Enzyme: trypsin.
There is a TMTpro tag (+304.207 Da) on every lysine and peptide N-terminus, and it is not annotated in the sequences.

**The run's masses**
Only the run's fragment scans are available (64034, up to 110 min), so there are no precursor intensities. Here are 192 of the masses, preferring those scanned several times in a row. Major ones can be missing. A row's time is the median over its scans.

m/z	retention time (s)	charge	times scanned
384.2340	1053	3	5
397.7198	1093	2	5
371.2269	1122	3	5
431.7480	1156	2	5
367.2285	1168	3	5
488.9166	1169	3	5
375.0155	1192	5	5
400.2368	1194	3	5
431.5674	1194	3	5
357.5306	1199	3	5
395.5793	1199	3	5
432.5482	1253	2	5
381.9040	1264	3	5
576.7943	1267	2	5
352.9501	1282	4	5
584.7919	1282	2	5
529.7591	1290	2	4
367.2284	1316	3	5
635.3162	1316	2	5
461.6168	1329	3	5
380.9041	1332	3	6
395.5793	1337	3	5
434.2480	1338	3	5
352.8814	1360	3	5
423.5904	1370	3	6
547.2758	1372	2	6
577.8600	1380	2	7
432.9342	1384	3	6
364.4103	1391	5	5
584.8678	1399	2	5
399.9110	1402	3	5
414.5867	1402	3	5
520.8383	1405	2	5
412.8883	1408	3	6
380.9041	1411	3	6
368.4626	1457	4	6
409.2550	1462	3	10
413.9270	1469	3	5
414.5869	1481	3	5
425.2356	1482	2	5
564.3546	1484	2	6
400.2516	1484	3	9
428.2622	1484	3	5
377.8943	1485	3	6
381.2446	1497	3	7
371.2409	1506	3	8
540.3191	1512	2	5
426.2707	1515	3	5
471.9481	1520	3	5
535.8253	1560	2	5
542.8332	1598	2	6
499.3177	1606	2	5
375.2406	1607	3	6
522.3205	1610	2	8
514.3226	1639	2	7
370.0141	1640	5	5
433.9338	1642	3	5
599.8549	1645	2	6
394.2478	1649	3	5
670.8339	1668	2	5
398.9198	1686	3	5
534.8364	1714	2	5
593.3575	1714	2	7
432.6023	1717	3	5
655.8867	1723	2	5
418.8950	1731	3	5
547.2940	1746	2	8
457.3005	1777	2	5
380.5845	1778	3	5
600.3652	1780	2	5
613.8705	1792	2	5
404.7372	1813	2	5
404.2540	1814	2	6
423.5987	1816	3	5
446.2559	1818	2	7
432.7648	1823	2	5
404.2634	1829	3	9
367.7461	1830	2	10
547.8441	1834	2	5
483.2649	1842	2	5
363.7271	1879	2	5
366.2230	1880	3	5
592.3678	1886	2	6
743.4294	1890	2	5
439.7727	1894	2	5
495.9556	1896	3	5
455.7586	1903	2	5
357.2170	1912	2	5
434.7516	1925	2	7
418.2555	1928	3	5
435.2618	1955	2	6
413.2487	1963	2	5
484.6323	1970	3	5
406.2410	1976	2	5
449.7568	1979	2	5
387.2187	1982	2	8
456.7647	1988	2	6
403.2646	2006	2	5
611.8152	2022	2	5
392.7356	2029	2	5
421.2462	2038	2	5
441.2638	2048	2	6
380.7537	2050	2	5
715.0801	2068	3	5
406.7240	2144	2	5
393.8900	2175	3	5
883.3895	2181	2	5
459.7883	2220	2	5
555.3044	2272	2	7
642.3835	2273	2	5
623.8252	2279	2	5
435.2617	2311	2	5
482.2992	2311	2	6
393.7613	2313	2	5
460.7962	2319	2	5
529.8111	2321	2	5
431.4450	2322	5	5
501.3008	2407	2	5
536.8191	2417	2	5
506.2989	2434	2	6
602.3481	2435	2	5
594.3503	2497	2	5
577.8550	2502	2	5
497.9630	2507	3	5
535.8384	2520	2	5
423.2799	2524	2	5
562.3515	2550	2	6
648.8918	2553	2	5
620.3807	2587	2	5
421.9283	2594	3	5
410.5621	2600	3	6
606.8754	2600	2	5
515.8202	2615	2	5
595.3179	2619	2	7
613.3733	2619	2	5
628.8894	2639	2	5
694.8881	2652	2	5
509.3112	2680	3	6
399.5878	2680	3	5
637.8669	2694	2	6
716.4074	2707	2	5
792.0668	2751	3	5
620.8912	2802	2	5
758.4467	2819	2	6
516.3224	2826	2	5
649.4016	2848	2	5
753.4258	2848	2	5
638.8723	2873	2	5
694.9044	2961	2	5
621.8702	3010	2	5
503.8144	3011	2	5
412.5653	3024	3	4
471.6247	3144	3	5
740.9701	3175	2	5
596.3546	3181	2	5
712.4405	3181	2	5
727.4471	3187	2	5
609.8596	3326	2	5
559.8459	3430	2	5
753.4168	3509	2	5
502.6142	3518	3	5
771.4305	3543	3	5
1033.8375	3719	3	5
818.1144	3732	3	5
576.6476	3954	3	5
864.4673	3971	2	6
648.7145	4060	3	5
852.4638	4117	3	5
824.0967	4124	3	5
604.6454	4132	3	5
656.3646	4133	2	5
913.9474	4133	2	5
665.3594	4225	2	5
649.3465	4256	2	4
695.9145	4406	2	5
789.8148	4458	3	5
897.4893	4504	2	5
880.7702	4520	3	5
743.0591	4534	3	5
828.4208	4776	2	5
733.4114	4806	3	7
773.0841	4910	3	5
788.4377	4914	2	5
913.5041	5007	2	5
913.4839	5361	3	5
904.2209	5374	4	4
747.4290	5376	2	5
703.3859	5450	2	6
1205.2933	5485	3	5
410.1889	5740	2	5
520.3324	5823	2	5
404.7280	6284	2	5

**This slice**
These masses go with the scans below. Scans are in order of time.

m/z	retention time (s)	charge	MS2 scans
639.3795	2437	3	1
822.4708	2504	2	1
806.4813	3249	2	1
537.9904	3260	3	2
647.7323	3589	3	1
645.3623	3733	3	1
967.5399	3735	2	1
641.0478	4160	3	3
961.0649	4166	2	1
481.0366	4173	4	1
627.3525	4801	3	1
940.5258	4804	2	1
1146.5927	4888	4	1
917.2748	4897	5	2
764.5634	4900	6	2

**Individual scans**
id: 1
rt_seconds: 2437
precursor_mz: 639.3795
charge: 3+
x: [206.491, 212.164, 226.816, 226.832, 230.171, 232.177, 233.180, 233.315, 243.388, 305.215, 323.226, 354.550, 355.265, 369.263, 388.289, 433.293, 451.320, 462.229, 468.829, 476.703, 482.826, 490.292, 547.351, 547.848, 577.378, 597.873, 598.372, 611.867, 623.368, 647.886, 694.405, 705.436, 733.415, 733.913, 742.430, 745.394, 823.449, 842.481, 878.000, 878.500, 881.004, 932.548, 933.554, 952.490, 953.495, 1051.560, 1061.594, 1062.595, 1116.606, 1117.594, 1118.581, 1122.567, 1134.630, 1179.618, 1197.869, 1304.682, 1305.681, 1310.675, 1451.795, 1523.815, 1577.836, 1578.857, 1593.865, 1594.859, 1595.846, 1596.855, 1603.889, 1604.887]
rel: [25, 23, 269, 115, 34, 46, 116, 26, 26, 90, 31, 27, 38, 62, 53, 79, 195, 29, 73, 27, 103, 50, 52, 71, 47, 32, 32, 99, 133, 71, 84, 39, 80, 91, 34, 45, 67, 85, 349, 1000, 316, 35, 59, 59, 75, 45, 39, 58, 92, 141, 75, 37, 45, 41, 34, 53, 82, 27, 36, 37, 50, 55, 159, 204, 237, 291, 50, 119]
Peptide candidates:
* KQVEEAGDK, probability 99%
Fragment annotation: 451.32 = y1 +K | 623.37 = y3 +GD | 694.41 = y4 +A | 823.45 = y5 +E | 952.49 = y6 +E | 1051.56 = y7 +V | 1179.62 = y8 +Q | 369.26 = b1++ +K | 433.29 = b2++ +Q | 482.83 = b3++ +V | 547.35 = b4++ +E | 611.87 = b5++ +E | 733.42 = b8++ +AGD | 305.22 = cleaved tag | 547.85 = b4++ isotope | 733.91 = b8++ isotope

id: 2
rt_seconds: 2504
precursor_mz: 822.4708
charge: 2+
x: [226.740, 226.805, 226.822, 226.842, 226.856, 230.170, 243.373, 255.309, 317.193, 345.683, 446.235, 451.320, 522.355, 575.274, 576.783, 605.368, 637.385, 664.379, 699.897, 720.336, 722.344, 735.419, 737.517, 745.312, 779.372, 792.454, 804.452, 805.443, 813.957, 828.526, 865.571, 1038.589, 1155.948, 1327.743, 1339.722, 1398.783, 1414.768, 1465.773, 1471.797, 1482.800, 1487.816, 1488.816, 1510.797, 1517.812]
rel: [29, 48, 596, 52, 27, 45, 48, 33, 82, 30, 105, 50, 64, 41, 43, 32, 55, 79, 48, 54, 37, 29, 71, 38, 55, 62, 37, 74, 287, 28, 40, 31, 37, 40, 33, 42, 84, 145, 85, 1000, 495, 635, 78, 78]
Peptide candidates:
* KQGFEEAAR, probability 99%
Fragment annotation: 317.19 = y3 +AAR | 446.24 = y4 +E | 575.27 = y5 +E | 722.34 = y6 +F | 779.37 = y7 +G | 737.52 = b1 +K | 865.57 = b2 +Q | 1327.74 = b6 | 664.38 = b6++ | 1398.78 = b7 +A | 699.90 = b7++ | 735.42 = b8++ +A | 813.96 = prec-NH3++

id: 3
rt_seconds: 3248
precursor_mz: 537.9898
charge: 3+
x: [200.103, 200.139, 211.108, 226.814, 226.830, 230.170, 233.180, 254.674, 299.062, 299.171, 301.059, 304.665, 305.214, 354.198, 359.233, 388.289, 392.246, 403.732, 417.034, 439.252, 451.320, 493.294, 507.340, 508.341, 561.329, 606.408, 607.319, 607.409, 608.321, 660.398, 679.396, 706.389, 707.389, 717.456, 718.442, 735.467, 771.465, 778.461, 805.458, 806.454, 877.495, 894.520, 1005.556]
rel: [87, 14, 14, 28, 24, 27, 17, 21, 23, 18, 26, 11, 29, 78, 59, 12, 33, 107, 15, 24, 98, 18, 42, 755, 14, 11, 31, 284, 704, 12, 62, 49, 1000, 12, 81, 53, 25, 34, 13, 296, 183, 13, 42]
Peptide candidates:
* STDVVAQVGK, probability 99%
Fragment annotation: 451.32 = y1 +K | 508.34 = y2 +G | 254.67 = y2++ | 607.41 = y3 +V | 735.47 = y4 +Q | 392.25 = b1 +S | 493.29 = b2 +T | 608.32 = b3 +D | 707.39 = b4 +V | 806.45 = b5 +V | 877.50 = b6 +A | 1005.56 = b7 +Q | 717.46 = y4-H2O | 718.44 = y4-NH3 | 679.40 = a4 | 778.46 = a5 | 200.10 = internal AQ | 299.17 = internal VAQ | 305.21 = cleaved tag

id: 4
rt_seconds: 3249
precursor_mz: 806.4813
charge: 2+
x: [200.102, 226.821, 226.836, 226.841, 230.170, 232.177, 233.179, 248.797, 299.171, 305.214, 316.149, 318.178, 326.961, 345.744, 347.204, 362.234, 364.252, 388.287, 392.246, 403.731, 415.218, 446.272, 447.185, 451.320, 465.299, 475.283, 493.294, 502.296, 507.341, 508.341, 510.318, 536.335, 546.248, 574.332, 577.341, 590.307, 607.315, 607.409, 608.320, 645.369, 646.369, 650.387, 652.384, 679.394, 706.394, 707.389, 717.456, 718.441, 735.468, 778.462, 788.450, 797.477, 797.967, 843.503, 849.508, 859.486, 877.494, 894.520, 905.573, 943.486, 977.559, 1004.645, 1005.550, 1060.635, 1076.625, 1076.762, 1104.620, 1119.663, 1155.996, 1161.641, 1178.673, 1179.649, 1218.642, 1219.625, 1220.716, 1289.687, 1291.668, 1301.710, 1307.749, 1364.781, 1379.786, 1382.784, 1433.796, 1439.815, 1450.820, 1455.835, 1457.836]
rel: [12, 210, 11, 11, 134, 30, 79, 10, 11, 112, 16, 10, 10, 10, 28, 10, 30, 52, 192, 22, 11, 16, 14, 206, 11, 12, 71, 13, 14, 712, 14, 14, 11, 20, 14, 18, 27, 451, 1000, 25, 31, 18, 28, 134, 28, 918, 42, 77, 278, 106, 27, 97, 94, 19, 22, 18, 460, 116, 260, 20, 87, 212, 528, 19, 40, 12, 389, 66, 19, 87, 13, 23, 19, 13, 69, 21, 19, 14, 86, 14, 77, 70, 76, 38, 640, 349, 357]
The same neutral mass as scan 3, in a different charge state and at about the same time. Shared peaks include scan 3's b3, b4, b6, b7, y1, y2, y3 and y4.
Peptide candidates:
* STDVVAQVGK, probability 99%
Fragment annotation: 451.32 = y1 +K | 508.34 = y2 +G | 607.41 = y3 +V | 735.47 = y4 +Q | 905.57 = y6 +VA | 1004.65 = y7 +V | 1119.66 = y8 +D | 1220.72 = y9 +T | 392.25 = b1 +S | 493.29 = b2 +T | 608.32 = b3 +D | 707.39 = b4 +V | 877.49 = b6 +VA | 1005.55 = b7 +Q | 1104.62 = b8 +V | 1161.64 = b9 +G | 717.46 = y4-H2O | 718.44 = y4-NH3 | 475.28 = b2-H2O | 590.31 = b3-H2O | 788.45 = b5-H2O | 859.49 = b6-H2O | 364.25 = a1 | 465.30 = a2 | 679.39 = a4 | 977.56 = a7 | 1076.63 = a8 | 797.48 = prec-H2O++ | 797.97 = prec-NH3++ | 200.10 = internal AQ | 299.17 = internal VAQ | 316.15 = internal TDV | 415.22 = internal TDVV | 305.21 = cleaved tag

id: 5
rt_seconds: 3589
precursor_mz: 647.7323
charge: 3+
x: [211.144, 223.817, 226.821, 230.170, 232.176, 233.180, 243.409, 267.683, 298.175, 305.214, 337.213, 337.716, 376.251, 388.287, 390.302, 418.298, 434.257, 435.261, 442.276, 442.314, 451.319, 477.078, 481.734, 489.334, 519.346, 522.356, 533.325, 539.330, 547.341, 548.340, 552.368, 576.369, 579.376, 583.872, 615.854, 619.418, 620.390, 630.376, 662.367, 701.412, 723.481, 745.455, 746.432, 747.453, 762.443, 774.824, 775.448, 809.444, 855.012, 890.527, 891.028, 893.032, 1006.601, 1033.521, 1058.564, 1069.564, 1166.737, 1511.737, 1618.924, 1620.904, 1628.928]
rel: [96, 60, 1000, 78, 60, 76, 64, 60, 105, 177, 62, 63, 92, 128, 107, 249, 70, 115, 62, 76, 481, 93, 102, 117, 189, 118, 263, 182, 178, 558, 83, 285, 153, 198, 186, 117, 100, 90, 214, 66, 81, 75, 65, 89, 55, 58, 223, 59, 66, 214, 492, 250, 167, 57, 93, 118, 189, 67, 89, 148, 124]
Peptide candidates:
* LDQ[Deamidated]LPADKK, probability 99%
Fragment annotation: 451.32 = y1 +K | 442.31 = y2++ +K | 1166.74 = y5 +PAD | 583.87 = y5++ | 762.44 = y8++ +DQ[Deamidated]L | 418.30 = b1 +L | 533.33 = b2 +D | 662.37 = b3 +Q[Deamidated] | 775.45 = b4 +L | 1058.56 = b7 +PAD | 390.30 = a1 | 747.45 = a4 | 305.21 = cleaved tag

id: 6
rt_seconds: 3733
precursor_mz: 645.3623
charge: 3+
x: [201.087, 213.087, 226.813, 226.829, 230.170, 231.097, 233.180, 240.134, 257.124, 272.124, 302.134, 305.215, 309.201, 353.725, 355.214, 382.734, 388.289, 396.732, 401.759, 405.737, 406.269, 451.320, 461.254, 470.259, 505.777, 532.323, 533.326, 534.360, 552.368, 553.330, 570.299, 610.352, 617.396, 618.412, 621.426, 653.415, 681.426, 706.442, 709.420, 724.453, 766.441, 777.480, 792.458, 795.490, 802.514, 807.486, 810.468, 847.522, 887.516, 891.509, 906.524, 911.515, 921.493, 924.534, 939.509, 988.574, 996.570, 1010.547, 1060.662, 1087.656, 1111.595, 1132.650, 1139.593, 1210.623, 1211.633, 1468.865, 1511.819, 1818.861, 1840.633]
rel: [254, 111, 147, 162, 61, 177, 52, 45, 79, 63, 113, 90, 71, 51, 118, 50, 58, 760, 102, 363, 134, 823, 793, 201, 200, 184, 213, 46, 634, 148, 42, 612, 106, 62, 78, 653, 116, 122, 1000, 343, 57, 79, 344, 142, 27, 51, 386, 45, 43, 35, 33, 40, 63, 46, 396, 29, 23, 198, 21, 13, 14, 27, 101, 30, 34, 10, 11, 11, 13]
Peptide candidates:
* TFGVTEAEAATTK, probability 99%
Fragment annotation: 451.32 = y1 +K | 552.37 = y2 +T | 653.42 = y3 +T | 724.45 = y4 +A | 795.49 = y5 +A | 924.53 = y6 +E | 461.25 = y11+++ | 553.33 = b2 +TF | 610.35 = b3 +G | 709.42 = b4 +V | 810.47 = b5 +T | 939.51 = b6 +E | 1010.55 = b7 +A | 1139.59 = b8 +E | 1210.62 = b9 +A | 534.36 = y2-H2O | 706.44 = y4-H2O | 353.73 = y4-H2O++ | 777.48 = y5-H2O | 906.52 = y6-H2O | 792.46 = b5-H2O | 921.49 = b6-H2O | 681.43 = a4 | 911.52 = a6 | 1111.60 = a8 | 201.09 = internal EA | 213.09 = internal TE-H2O | 231.10 = internal TE | 272.12 = internal AEA | 302.13 = internal TEA | 305.22 = cleaved tag | 1211.63 = b9 isotope

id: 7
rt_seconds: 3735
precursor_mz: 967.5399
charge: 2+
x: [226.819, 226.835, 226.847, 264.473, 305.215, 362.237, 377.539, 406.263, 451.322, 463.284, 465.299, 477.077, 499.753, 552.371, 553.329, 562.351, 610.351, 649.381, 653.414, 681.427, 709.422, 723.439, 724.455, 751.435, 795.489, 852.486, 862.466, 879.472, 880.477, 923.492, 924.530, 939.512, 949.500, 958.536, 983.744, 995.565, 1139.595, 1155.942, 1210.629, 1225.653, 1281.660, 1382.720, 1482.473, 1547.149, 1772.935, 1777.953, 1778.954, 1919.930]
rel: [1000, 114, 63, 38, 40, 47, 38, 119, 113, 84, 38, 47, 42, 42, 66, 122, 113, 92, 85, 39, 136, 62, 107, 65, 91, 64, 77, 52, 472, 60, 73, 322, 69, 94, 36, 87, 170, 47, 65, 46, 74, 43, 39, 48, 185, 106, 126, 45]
Same neutral mass as scan 6, at another charge and at about the same time. Shared peaks include that scan's b8, b9, y1, y2, y3, y4, y5 and y6.
Peptide candidates:
* TFGVTEAEAATTK, probability 99%
Fragment annotation: 451.32 = y1 +K | 552.37 = y2 +T | 653.41 = y3 +T | 724.46 = y4 +A | 795.49 = y5 +A | 924.53 = y6 +E | 995.57 = y7 +A | 1225.65 = y9 +TE | 406.26 = b1 +T | 553.33 = b2 +F | 610.35 = b3 +G | 709.42 = b4 +V | 939.51 = b6 +TE | 1139.60 = b8 +AE | 1210.63 = b9 +A | 1281.66 = b10 +A | 1382.72 = b11 +T | 681.43 = a4 | 958.54 = prec-H2O++ | 305.22 = cleaved tag

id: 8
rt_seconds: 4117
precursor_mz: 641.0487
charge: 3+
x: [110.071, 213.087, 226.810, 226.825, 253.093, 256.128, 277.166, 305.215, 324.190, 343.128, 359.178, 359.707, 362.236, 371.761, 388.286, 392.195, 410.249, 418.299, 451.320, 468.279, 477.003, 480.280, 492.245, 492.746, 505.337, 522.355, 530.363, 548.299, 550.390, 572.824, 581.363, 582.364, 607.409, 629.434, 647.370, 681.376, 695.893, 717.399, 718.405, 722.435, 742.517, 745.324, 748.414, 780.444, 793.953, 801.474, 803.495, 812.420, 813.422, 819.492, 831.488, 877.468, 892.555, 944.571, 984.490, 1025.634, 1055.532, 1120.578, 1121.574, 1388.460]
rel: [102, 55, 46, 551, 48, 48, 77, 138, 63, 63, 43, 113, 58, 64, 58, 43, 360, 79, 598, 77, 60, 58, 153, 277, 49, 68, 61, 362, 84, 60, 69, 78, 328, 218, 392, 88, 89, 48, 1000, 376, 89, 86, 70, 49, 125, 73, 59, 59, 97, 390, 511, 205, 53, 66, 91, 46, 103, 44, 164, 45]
Peptide candidates:
* GADVALIGTPDGVK, probability 99%
Fragment annotation: 451.32 = y1 +K | 550.39 = y2 +V | 607.41 = y3 +G | 722.44 = y4 +D | 819.49 = y5 +P | 410.25 = y5++ | 780.44 = y13++ | 362.24 = b1 +G | 548.30 = b3 +AD | 647.37 = b4 +V | 718.41 = b5 +A | 831.49 = b6 +L | 944.57 = b7 +I | 801.47 = y5-H2O | 480.28 = y7-H2O++ | 803.50 = a6 | 213.09 = internal PD | 256.13 = internal GTP | 305.22 = cleaved tag

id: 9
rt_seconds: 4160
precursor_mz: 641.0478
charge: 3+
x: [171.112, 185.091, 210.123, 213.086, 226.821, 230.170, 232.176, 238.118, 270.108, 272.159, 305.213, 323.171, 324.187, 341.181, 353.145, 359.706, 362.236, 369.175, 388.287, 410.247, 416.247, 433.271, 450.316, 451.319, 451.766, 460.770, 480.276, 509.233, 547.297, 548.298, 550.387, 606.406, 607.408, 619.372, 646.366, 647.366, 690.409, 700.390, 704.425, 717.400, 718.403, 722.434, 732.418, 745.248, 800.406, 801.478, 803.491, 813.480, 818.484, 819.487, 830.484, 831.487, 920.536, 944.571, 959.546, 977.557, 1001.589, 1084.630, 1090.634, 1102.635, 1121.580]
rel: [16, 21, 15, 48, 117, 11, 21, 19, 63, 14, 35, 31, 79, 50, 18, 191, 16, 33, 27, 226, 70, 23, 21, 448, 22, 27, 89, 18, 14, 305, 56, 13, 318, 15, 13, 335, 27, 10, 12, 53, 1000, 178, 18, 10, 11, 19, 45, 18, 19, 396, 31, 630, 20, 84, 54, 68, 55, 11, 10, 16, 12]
The same precursor as scan 8. The peaks in common include that scan's b6, b7, y1, y2, y3, y4, y5 and y5++.
Peptide candidates:
* GADVALIGTPDGVK, probability 99%
Fragment annotation: 451.32 = y1 +K | 550.39 = y2 +V | 607.41 = y3 +G | 722.43 = y4 +D | 819.49 = y5 +P | 410.25 = y5++ | 920.54 = y6 +T | 460.77 = y6++ | 977.56 = y7 +G | 1090.63 = y8 +I | 362.24 = b1 +G | 433.27 = b2 +A | 548.30 = b3 +D | 647.37 = b4 +V | 718.40 = b5 +A | 831.49 = b6 +L | 944.57 = b7 +I | 1001.59 = b8 +G | 1102.64 = b9 +T | 704.43 = y4-H2O | 801.48 = y5-H2O | 451.77 = y6-H2O++ | 959.55 = y7-H2O | 480.28 = y7-H2O++ | 700.39 = b5-H2O | 813.48 = b6-H2O | 1084.63 = b9-H2O | 619.37 = a4 | 690.41 = a5 | 803.49 = a6 | 171.11 = internal VA | 185.09 = internal PD-CO | 213.09 = internal PD | 270.11 = internal PDG | 272.16 = internal IGT | 369.18 = internal PDGV | 305.21 = cleaved tag

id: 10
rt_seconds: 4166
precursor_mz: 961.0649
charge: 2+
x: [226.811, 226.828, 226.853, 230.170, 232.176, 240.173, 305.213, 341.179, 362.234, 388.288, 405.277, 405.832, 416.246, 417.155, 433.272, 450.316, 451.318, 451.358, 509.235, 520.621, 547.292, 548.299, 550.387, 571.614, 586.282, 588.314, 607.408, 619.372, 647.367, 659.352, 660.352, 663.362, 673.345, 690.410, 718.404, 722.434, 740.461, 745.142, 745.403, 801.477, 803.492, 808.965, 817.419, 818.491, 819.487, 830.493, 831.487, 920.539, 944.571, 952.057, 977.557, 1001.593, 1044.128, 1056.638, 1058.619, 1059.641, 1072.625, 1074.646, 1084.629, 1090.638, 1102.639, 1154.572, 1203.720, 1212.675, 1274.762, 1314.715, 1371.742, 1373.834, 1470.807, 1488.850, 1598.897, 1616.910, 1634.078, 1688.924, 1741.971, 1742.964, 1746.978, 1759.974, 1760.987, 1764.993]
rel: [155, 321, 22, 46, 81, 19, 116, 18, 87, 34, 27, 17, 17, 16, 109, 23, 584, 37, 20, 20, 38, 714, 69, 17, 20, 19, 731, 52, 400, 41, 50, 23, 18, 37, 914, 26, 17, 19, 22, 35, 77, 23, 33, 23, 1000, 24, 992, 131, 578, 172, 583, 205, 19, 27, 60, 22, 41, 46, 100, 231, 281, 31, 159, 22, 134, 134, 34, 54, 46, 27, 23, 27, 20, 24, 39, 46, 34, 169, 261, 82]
Same neutral mass as scan 9, at another charge and at about the same time. The peaks in common include scan 9's y1, y2, y3, y4, y5, y6, y7 and y8.
Peptide candidates:
* GADVALIGTPDGVK, probability 99%
Fragment annotation: 451.32 = y1 +K | 550.39 = y2 +V | 607.41 = y3 +G | 722.43 = y4 +D | 819.49 = y5 +P | 920.54 = y6 +T | 977.56 = y7 +G | 1090.64 = y8 +I | 1203.72 = y9 +L | 1274.76 = y10 +A | 1373.83 = y11 +V | 1488.85 = y12 +D | 362.23 = b1 +G | 433.27 = b2 +A | 548.30 = b3 +D | 647.37 = b4 +V | 718.40 = b5 +A | 831.49 = b6 +L | 944.57 = b7 +I | 1001.59 = b8 +G | 1102.64 = b9 +T | 1314.72 = b11 +PD | 1371.74 = b12 +G | 1470.81 = b13 +V | 801.48 = y5-H2O | 1072.63 = y8-H2O | 1084.63 = b9-H2O | 405.28 = a2 | 619.37 = a4 | 690.41 = a5 | 803.49 = a6 | 1074.65 = a9 | 952.06 = prec-H2O++ | 305.21 = cleaved tag

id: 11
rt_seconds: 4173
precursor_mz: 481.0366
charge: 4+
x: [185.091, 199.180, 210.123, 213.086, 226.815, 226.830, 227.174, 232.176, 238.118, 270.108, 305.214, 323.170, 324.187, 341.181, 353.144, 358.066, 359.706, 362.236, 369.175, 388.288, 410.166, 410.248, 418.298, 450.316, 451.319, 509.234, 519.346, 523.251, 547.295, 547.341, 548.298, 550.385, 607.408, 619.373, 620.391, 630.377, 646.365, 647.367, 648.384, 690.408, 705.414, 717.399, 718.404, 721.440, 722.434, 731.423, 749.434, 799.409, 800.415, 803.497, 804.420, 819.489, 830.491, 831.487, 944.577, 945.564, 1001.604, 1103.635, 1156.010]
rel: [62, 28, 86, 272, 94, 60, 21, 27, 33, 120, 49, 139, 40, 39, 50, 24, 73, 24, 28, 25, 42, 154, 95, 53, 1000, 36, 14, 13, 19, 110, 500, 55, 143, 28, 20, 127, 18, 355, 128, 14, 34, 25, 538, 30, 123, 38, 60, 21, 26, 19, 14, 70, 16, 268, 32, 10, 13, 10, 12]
Same neutral mass as scan 10, at another charge and at about the same time. Recurring here: scan 10's b5, b6, b7, y1, y2, y3, y4 and y5.
Peptide candidates:
* GADVALIGTPDGVK, probability 99%
Fragment annotation: 451.32 = y1 +K | 550.39 = y2 +V | 607.41 = y3 +G | 722.43 = y4 +D | 819.49 = y5 +P | 410.25 = y5++ | 362.24 = b1 +G | 548.30 = b3 +AD | 647.37 = b4 +V | 718.40 = b5 +A | 831.49 = b6 +L | 944.58 = b7 +I | 705.41 = y4-NH3 | 619.37 = a4 | 690.41 = a5 | 803.50 = a6 | 185.09 = internal PD-CO | 199.18 = internal LI-CO | 213.09 = internal PD | 227.17 = internal LI | 270.11 = internal PDG | 369.18 = internal PDGV | 305.21 = cleaved tag

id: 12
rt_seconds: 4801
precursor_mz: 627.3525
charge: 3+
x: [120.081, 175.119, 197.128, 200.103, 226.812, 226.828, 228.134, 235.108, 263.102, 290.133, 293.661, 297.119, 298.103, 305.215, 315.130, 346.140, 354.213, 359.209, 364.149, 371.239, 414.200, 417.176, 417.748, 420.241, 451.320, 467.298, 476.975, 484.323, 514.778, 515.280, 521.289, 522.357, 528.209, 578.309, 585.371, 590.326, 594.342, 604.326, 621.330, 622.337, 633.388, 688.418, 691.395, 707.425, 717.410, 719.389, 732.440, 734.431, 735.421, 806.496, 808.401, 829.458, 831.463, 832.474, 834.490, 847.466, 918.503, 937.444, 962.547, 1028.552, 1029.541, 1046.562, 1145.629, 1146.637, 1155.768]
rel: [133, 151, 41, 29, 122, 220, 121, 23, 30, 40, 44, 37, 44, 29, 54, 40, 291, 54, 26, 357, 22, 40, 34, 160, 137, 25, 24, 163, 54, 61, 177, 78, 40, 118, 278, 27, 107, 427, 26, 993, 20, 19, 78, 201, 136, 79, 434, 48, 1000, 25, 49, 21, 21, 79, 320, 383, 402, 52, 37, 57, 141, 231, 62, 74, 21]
Peptide candidates:
* DTTIVQADFTLPVR, probability 99%
Fragment annotation: 175.12 = y1 +R | 371.24 = y3 +PV | 484.32 = y4 +L | 585.37 = y5 +T | 732.44 = y6 +F | 847.47 = y7 +D | 918.50 = y8 +A | 1046.56 = y9 +Q | 1145.63 = y10 +V | 420.24 = b1 +D | 521.29 = b2 +T | 622.34 = b3 +T | 735.42 = b4 +I | 834.49 = b5 +V | 962.55 = b6 +Q | 354.21 = y3-NH3 | 467.30 = y4-NH3 | 829.46 = y7-H2O | 1028.55 = y9-H2O | 1029.54 = y9-NH3 | 514.78 = y9-H2O++ | 604.33 = b3-H2O | 717.41 = b4-H2O | 594.34 = a3 | 707.43 = a4 | 806.50 = a5 | 197.13 = internal PV | 200.10 = internal QA | 228.13 = internal VQ | 235.11 = internal DF-CO | 263.10 = internal DF | 315.13 = internal QAD | 346.14 = internal DFT-H2O | 364.15 = internal DFT | 414.20 = internal VQAD | 120.08 = immonium F | 305.22 = cleaved tag | 515.28 = y9-H2O++ isotope | 1146.64 = y10 isotope

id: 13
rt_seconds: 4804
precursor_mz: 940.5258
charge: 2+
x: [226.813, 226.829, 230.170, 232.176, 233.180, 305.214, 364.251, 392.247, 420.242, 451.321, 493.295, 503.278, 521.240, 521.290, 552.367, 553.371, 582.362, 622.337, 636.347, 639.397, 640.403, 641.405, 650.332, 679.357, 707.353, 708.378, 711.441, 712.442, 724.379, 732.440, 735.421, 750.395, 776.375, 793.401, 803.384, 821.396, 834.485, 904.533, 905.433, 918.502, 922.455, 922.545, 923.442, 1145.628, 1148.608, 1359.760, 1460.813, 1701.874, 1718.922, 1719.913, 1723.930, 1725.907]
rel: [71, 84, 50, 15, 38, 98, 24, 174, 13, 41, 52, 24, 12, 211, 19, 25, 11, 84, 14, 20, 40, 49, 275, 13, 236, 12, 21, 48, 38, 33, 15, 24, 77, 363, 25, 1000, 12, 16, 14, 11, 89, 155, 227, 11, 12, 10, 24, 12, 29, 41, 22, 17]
Same neutral mass as scan 12, at another charge and at about the same time. Shared peaks include that scan's b1, b2, b3, b4, b5, y6, y8 and y10.
Peptide candidates:
* DTTIVQADFTLPVR, probability 99%
Fragment annotation: 732.44 = y6 | 918.50 = y8 +AD | 1145.63 = y10 +VQ | 1359.76 = y12 +TI | 1460.81 = y13 +T | 420.24 = b1 +D | 521.29 = b2 +T | 622.34 = b3 +T | 735.42 = b4 +I | 834.49 = b5 +V | 1148.61 = b8 +QAD | 503.28 = b2-H2O | 392.25 = a1 | 493.30 = a2 | 305.21 = cleaved tag

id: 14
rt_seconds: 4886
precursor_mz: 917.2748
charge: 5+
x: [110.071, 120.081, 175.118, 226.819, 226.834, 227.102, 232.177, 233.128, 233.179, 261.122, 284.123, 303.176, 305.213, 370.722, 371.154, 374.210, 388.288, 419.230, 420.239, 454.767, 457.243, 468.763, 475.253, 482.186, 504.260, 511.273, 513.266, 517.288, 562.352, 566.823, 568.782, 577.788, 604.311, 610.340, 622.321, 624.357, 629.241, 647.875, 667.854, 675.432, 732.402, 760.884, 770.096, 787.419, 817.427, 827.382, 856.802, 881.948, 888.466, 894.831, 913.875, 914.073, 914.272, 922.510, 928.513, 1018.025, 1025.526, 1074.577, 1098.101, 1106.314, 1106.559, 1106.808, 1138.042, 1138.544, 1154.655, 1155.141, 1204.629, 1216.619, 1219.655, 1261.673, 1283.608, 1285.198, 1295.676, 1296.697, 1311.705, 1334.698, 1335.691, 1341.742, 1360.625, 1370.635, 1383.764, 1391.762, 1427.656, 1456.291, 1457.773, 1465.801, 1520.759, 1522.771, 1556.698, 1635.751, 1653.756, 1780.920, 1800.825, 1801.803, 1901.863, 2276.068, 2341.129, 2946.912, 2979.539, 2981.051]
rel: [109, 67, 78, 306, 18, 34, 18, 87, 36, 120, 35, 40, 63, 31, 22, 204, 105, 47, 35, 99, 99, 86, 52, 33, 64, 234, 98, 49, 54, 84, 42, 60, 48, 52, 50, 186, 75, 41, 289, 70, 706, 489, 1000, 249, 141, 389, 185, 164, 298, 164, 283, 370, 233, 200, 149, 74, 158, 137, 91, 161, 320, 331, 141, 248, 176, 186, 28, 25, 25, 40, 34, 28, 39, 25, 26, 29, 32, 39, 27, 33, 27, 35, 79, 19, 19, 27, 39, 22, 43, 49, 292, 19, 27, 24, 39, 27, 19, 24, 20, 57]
Peptide candidates:
* DRFNVPVSDADIEKLPYITFPEGSEEHTYLHAQR, probability 99%
Fragment annotation: 175.12 = y1 +R | 303.18 = y2 +Q | 374.21 = y3 +A | 511.27 = y4 +H | 624.36 = y5 +L | 787.42 = y6 +Y | 888.47 = y7 +T | 1025.53 = y8 +H | 513.27 = y8++ | 577.79 = y9++ +E | 1283.61 = y10 +E | 1370.64 = y11 +S | 1427.66 = y12 +G | 1556.70 = y13 +E | 1653.76 = y14 +P | 827.38 = y14++ | 1800.83 = y15 +F | 1901.86 = y16 +T | 1138.04 = y19++ +PYI | 420.24 = b1 +D | 419.23 = b4++ +RFN | 468.76 = b5++ +V | 517.29 = b6++ +P | 566.82 = b7++ +V | 610.34 = b8++ +S | 1334.70 = b9 +D | 667.85 = b9++ | 1520.76 = b11 +AD | 760.88 = b11++ | 817.43 = b12++ +I | 881.95 = b13++ +E | 1098.10 = b14++ +K | 732.40 = b14+++ | 770.10 = b15+++ +L | 856.80 = b17+++ +PY | 1391.76 = b19++ +IT | 504.26 = y8-H2O++ | 568.78 = y9-H2O++ | 1635.75 = y14-H2O | 1456.29 = b20-H2O++ | 913.88 = prec-NH3^5 | 227.10 = internal PE | 233.13 = internal PY-CO | 261.12 = internal PY | 284.12 = internal PEG | 371.15 = internal PEGS | 475.25 = internal PYIT | 562.35 = internal EK | 622.32 = internal PYITF | 629.24 = internal PEGSEE | 675.43 = internal IEK | 110.07 = immonium H | 120.08 = immonium F | 305.21 = cleaved tag | 914.07 = prec-NH3^5 isotope | 914.27 = prec-NH3^5 2nd isotope | 1138.54 = y19++ isotope | 1335.69 = b9 isotope

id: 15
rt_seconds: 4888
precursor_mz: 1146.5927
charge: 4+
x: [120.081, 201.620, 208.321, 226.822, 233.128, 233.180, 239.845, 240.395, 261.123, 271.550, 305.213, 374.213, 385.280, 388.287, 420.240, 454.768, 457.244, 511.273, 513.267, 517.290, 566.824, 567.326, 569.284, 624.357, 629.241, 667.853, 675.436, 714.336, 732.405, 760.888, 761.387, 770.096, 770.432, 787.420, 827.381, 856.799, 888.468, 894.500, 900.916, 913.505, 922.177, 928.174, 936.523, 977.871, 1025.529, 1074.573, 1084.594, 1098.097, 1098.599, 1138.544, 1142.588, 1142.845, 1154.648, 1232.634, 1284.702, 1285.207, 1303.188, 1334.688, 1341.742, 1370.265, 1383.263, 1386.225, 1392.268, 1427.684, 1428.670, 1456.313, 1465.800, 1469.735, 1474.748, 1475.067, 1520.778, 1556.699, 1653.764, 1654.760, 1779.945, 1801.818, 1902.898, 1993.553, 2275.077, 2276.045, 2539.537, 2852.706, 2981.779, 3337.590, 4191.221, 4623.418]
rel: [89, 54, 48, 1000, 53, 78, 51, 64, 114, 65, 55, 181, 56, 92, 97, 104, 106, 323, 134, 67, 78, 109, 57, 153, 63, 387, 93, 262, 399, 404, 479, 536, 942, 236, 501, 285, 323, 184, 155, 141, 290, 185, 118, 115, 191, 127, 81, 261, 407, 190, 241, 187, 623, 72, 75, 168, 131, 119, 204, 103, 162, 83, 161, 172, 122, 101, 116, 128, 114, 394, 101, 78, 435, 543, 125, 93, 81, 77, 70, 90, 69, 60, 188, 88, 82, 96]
Peptide candidates:
* DRFNVPVSDADIEKLPYITFPEGSEEHTYLHAQR via the M+1 peak, probability 99%
Fragment annotation: 374.21 = y3 +AQR | 511.27 = y4 +H | 624.36 = y5 +L | 787.42 = y6 +Y | 888.47 = y7 +T | 1025.53 = y8 +H | 513.27 = y8++ | 1427.68 = y12 | 714.34 = y12++ | 1556.70 = y13 +E | 1653.76 = y14 +P | 827.38 = y14++ | 900.92 = y15++ +F | 2275.08 = y19 | 420.24 = b1 +D | 936.52 = b5 | 517.29 = b6++ +P | 566.82 = b7++ +V | 1334.69 = b9 +SD | 667.85 = b9++ | 1520.78 = b11 +AD | 760.89 = b11++ | 1098.10 = b14++ +IEK | 732.41 = b14+++ | 1154.65 = b15++ +L | 770.10 = b15+++ | 1284.70 = b17++ +PY | 856.80 = b17+++ | 894.50 = b18+++ +I | 928.17 = b19+++ +T | 569.28 = y9-NH3++ | 1383.26 = b19-NH3++ | 1456.31 = b20-H2O++ | 233.13 = internal PY-CO | 261.12 = internal PY | 629.24 = internal PEGSEE | 675.44 = internal IEK | 120.08 = immonium F | 305.21 = cleaved tag | 567.33 = b7++ isotope | 761.39 = b11++ isotope | 770.43 = b15+++ isotope | 1098.60 = b14++ isotope | 1285.21 = b17++ isotope | 1654.76 = y14 isotope

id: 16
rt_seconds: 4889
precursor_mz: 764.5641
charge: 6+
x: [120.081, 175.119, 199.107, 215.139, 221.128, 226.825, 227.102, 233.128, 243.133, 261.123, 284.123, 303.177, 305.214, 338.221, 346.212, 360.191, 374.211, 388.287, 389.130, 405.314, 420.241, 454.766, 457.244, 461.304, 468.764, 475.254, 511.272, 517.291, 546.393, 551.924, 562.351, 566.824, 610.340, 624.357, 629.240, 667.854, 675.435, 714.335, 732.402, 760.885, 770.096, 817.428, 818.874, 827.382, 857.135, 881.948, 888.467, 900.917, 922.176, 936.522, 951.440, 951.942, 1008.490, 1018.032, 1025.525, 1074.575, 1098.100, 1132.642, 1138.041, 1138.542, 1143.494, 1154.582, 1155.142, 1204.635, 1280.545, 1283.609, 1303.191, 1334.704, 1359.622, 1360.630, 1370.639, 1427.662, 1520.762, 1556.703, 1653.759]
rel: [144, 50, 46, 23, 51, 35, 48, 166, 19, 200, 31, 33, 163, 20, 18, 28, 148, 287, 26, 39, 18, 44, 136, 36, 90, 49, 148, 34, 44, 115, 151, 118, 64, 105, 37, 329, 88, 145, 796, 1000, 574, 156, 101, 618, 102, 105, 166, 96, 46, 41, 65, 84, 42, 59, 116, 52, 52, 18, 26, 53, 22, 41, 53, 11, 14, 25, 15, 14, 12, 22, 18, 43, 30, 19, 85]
Same neutral mass as scan 14, at another charge and at about the same time. Shared peaks include that scan's y8, y10, y11, y12, y13, y14, y14++ and y19++.
Peptide candidates:
* DRFNVPVSDADIEKLPYITFPEGSEEHTYLHAQR, probability 99%
Fragment annotation: 175.12 = y1 +R | 303.18 = y2 +Q | 374.21 = y3 +A | 511.27 = y4 +H | 624.36 = y5 +L | 888.47 = y7 +TY | 1025.53 = y8 +H | 1283.61 = y10 +EE | 1370.64 = y11 +S | 1427.66 = y12 +G | 714.34 = y12++ | 1556.70 = y13 +E | 1653.76 = y14 +P | 827.38 = y14++ | 551.92 = y14+++ | 900.92 = y15++ +F | 951.44 = y16++ +T | 1138.04 = y19++ +PYI | 420.24 = b1 +D | 936.52 = b5 | 468.76 = b5++ | 517.29 = b6++ +P | 1132.64 = b7 +V | 566.82 = b7++ | 610.34 = b8++ +S | 1334.70 = b9 +D | 667.85 = b9++ | 1520.76 = b11 +AD | 760.89 = b11++ | 817.43 = b12++ +I | 881.95 = b13++ +E | 1098.10 = b14++ +K | 732.40 = b14+++ | 770.10 = b15+++ +L | 1008.49 = y8-NH3 | 818.87 = y14-NH3++ | 199.11 = internal PE-CO | 215.14 = internal IT | 227.10 = internal PE | 233.13 = internal PY-CO | 243.13 = internal IE | 261.12 = internal PY | 284.12 = internal PEG | 389.13 = internal SDAD | 475.25 = internal PYIT | 546.39 = internal KL | 562.35 = internal EK | 629.24 = internal PEGSEE | 675.44 = internal IEK | 120.08 = immonium F | 305.21 = cleaved tag | 951.94 = y16++ isotope | 1138.54 = y19++ isotope

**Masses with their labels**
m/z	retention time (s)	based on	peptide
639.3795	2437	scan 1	KQVEEAGDK
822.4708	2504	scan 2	KQGFEEAAR
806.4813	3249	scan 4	STDVVAQVGK
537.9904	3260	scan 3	STDVVAQVGK
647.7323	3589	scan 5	LDQ[Deamidated]LPADKK
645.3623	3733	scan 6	TFGVTEAEAATTK
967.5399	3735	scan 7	TFGVTEAEAATTK
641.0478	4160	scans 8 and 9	GADVALIGTPDGVK
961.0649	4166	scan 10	GADVALIGTPDGVK
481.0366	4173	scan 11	GADVALIGTPDGVK
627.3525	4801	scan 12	DTTIVQADFTLPVR
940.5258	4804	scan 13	DTTIVQADFTLPVR
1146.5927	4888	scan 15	DRFNVPVSDADIEKLPYITFPEGSEEHTYLHAQR via the M+1 peak
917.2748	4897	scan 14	DRFNVPVSDADIEKLPYITFPEGSEEHTYLHAQR
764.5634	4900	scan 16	DRFNVPVSDADIEKLPYITFPEGSEEHTYLHAQR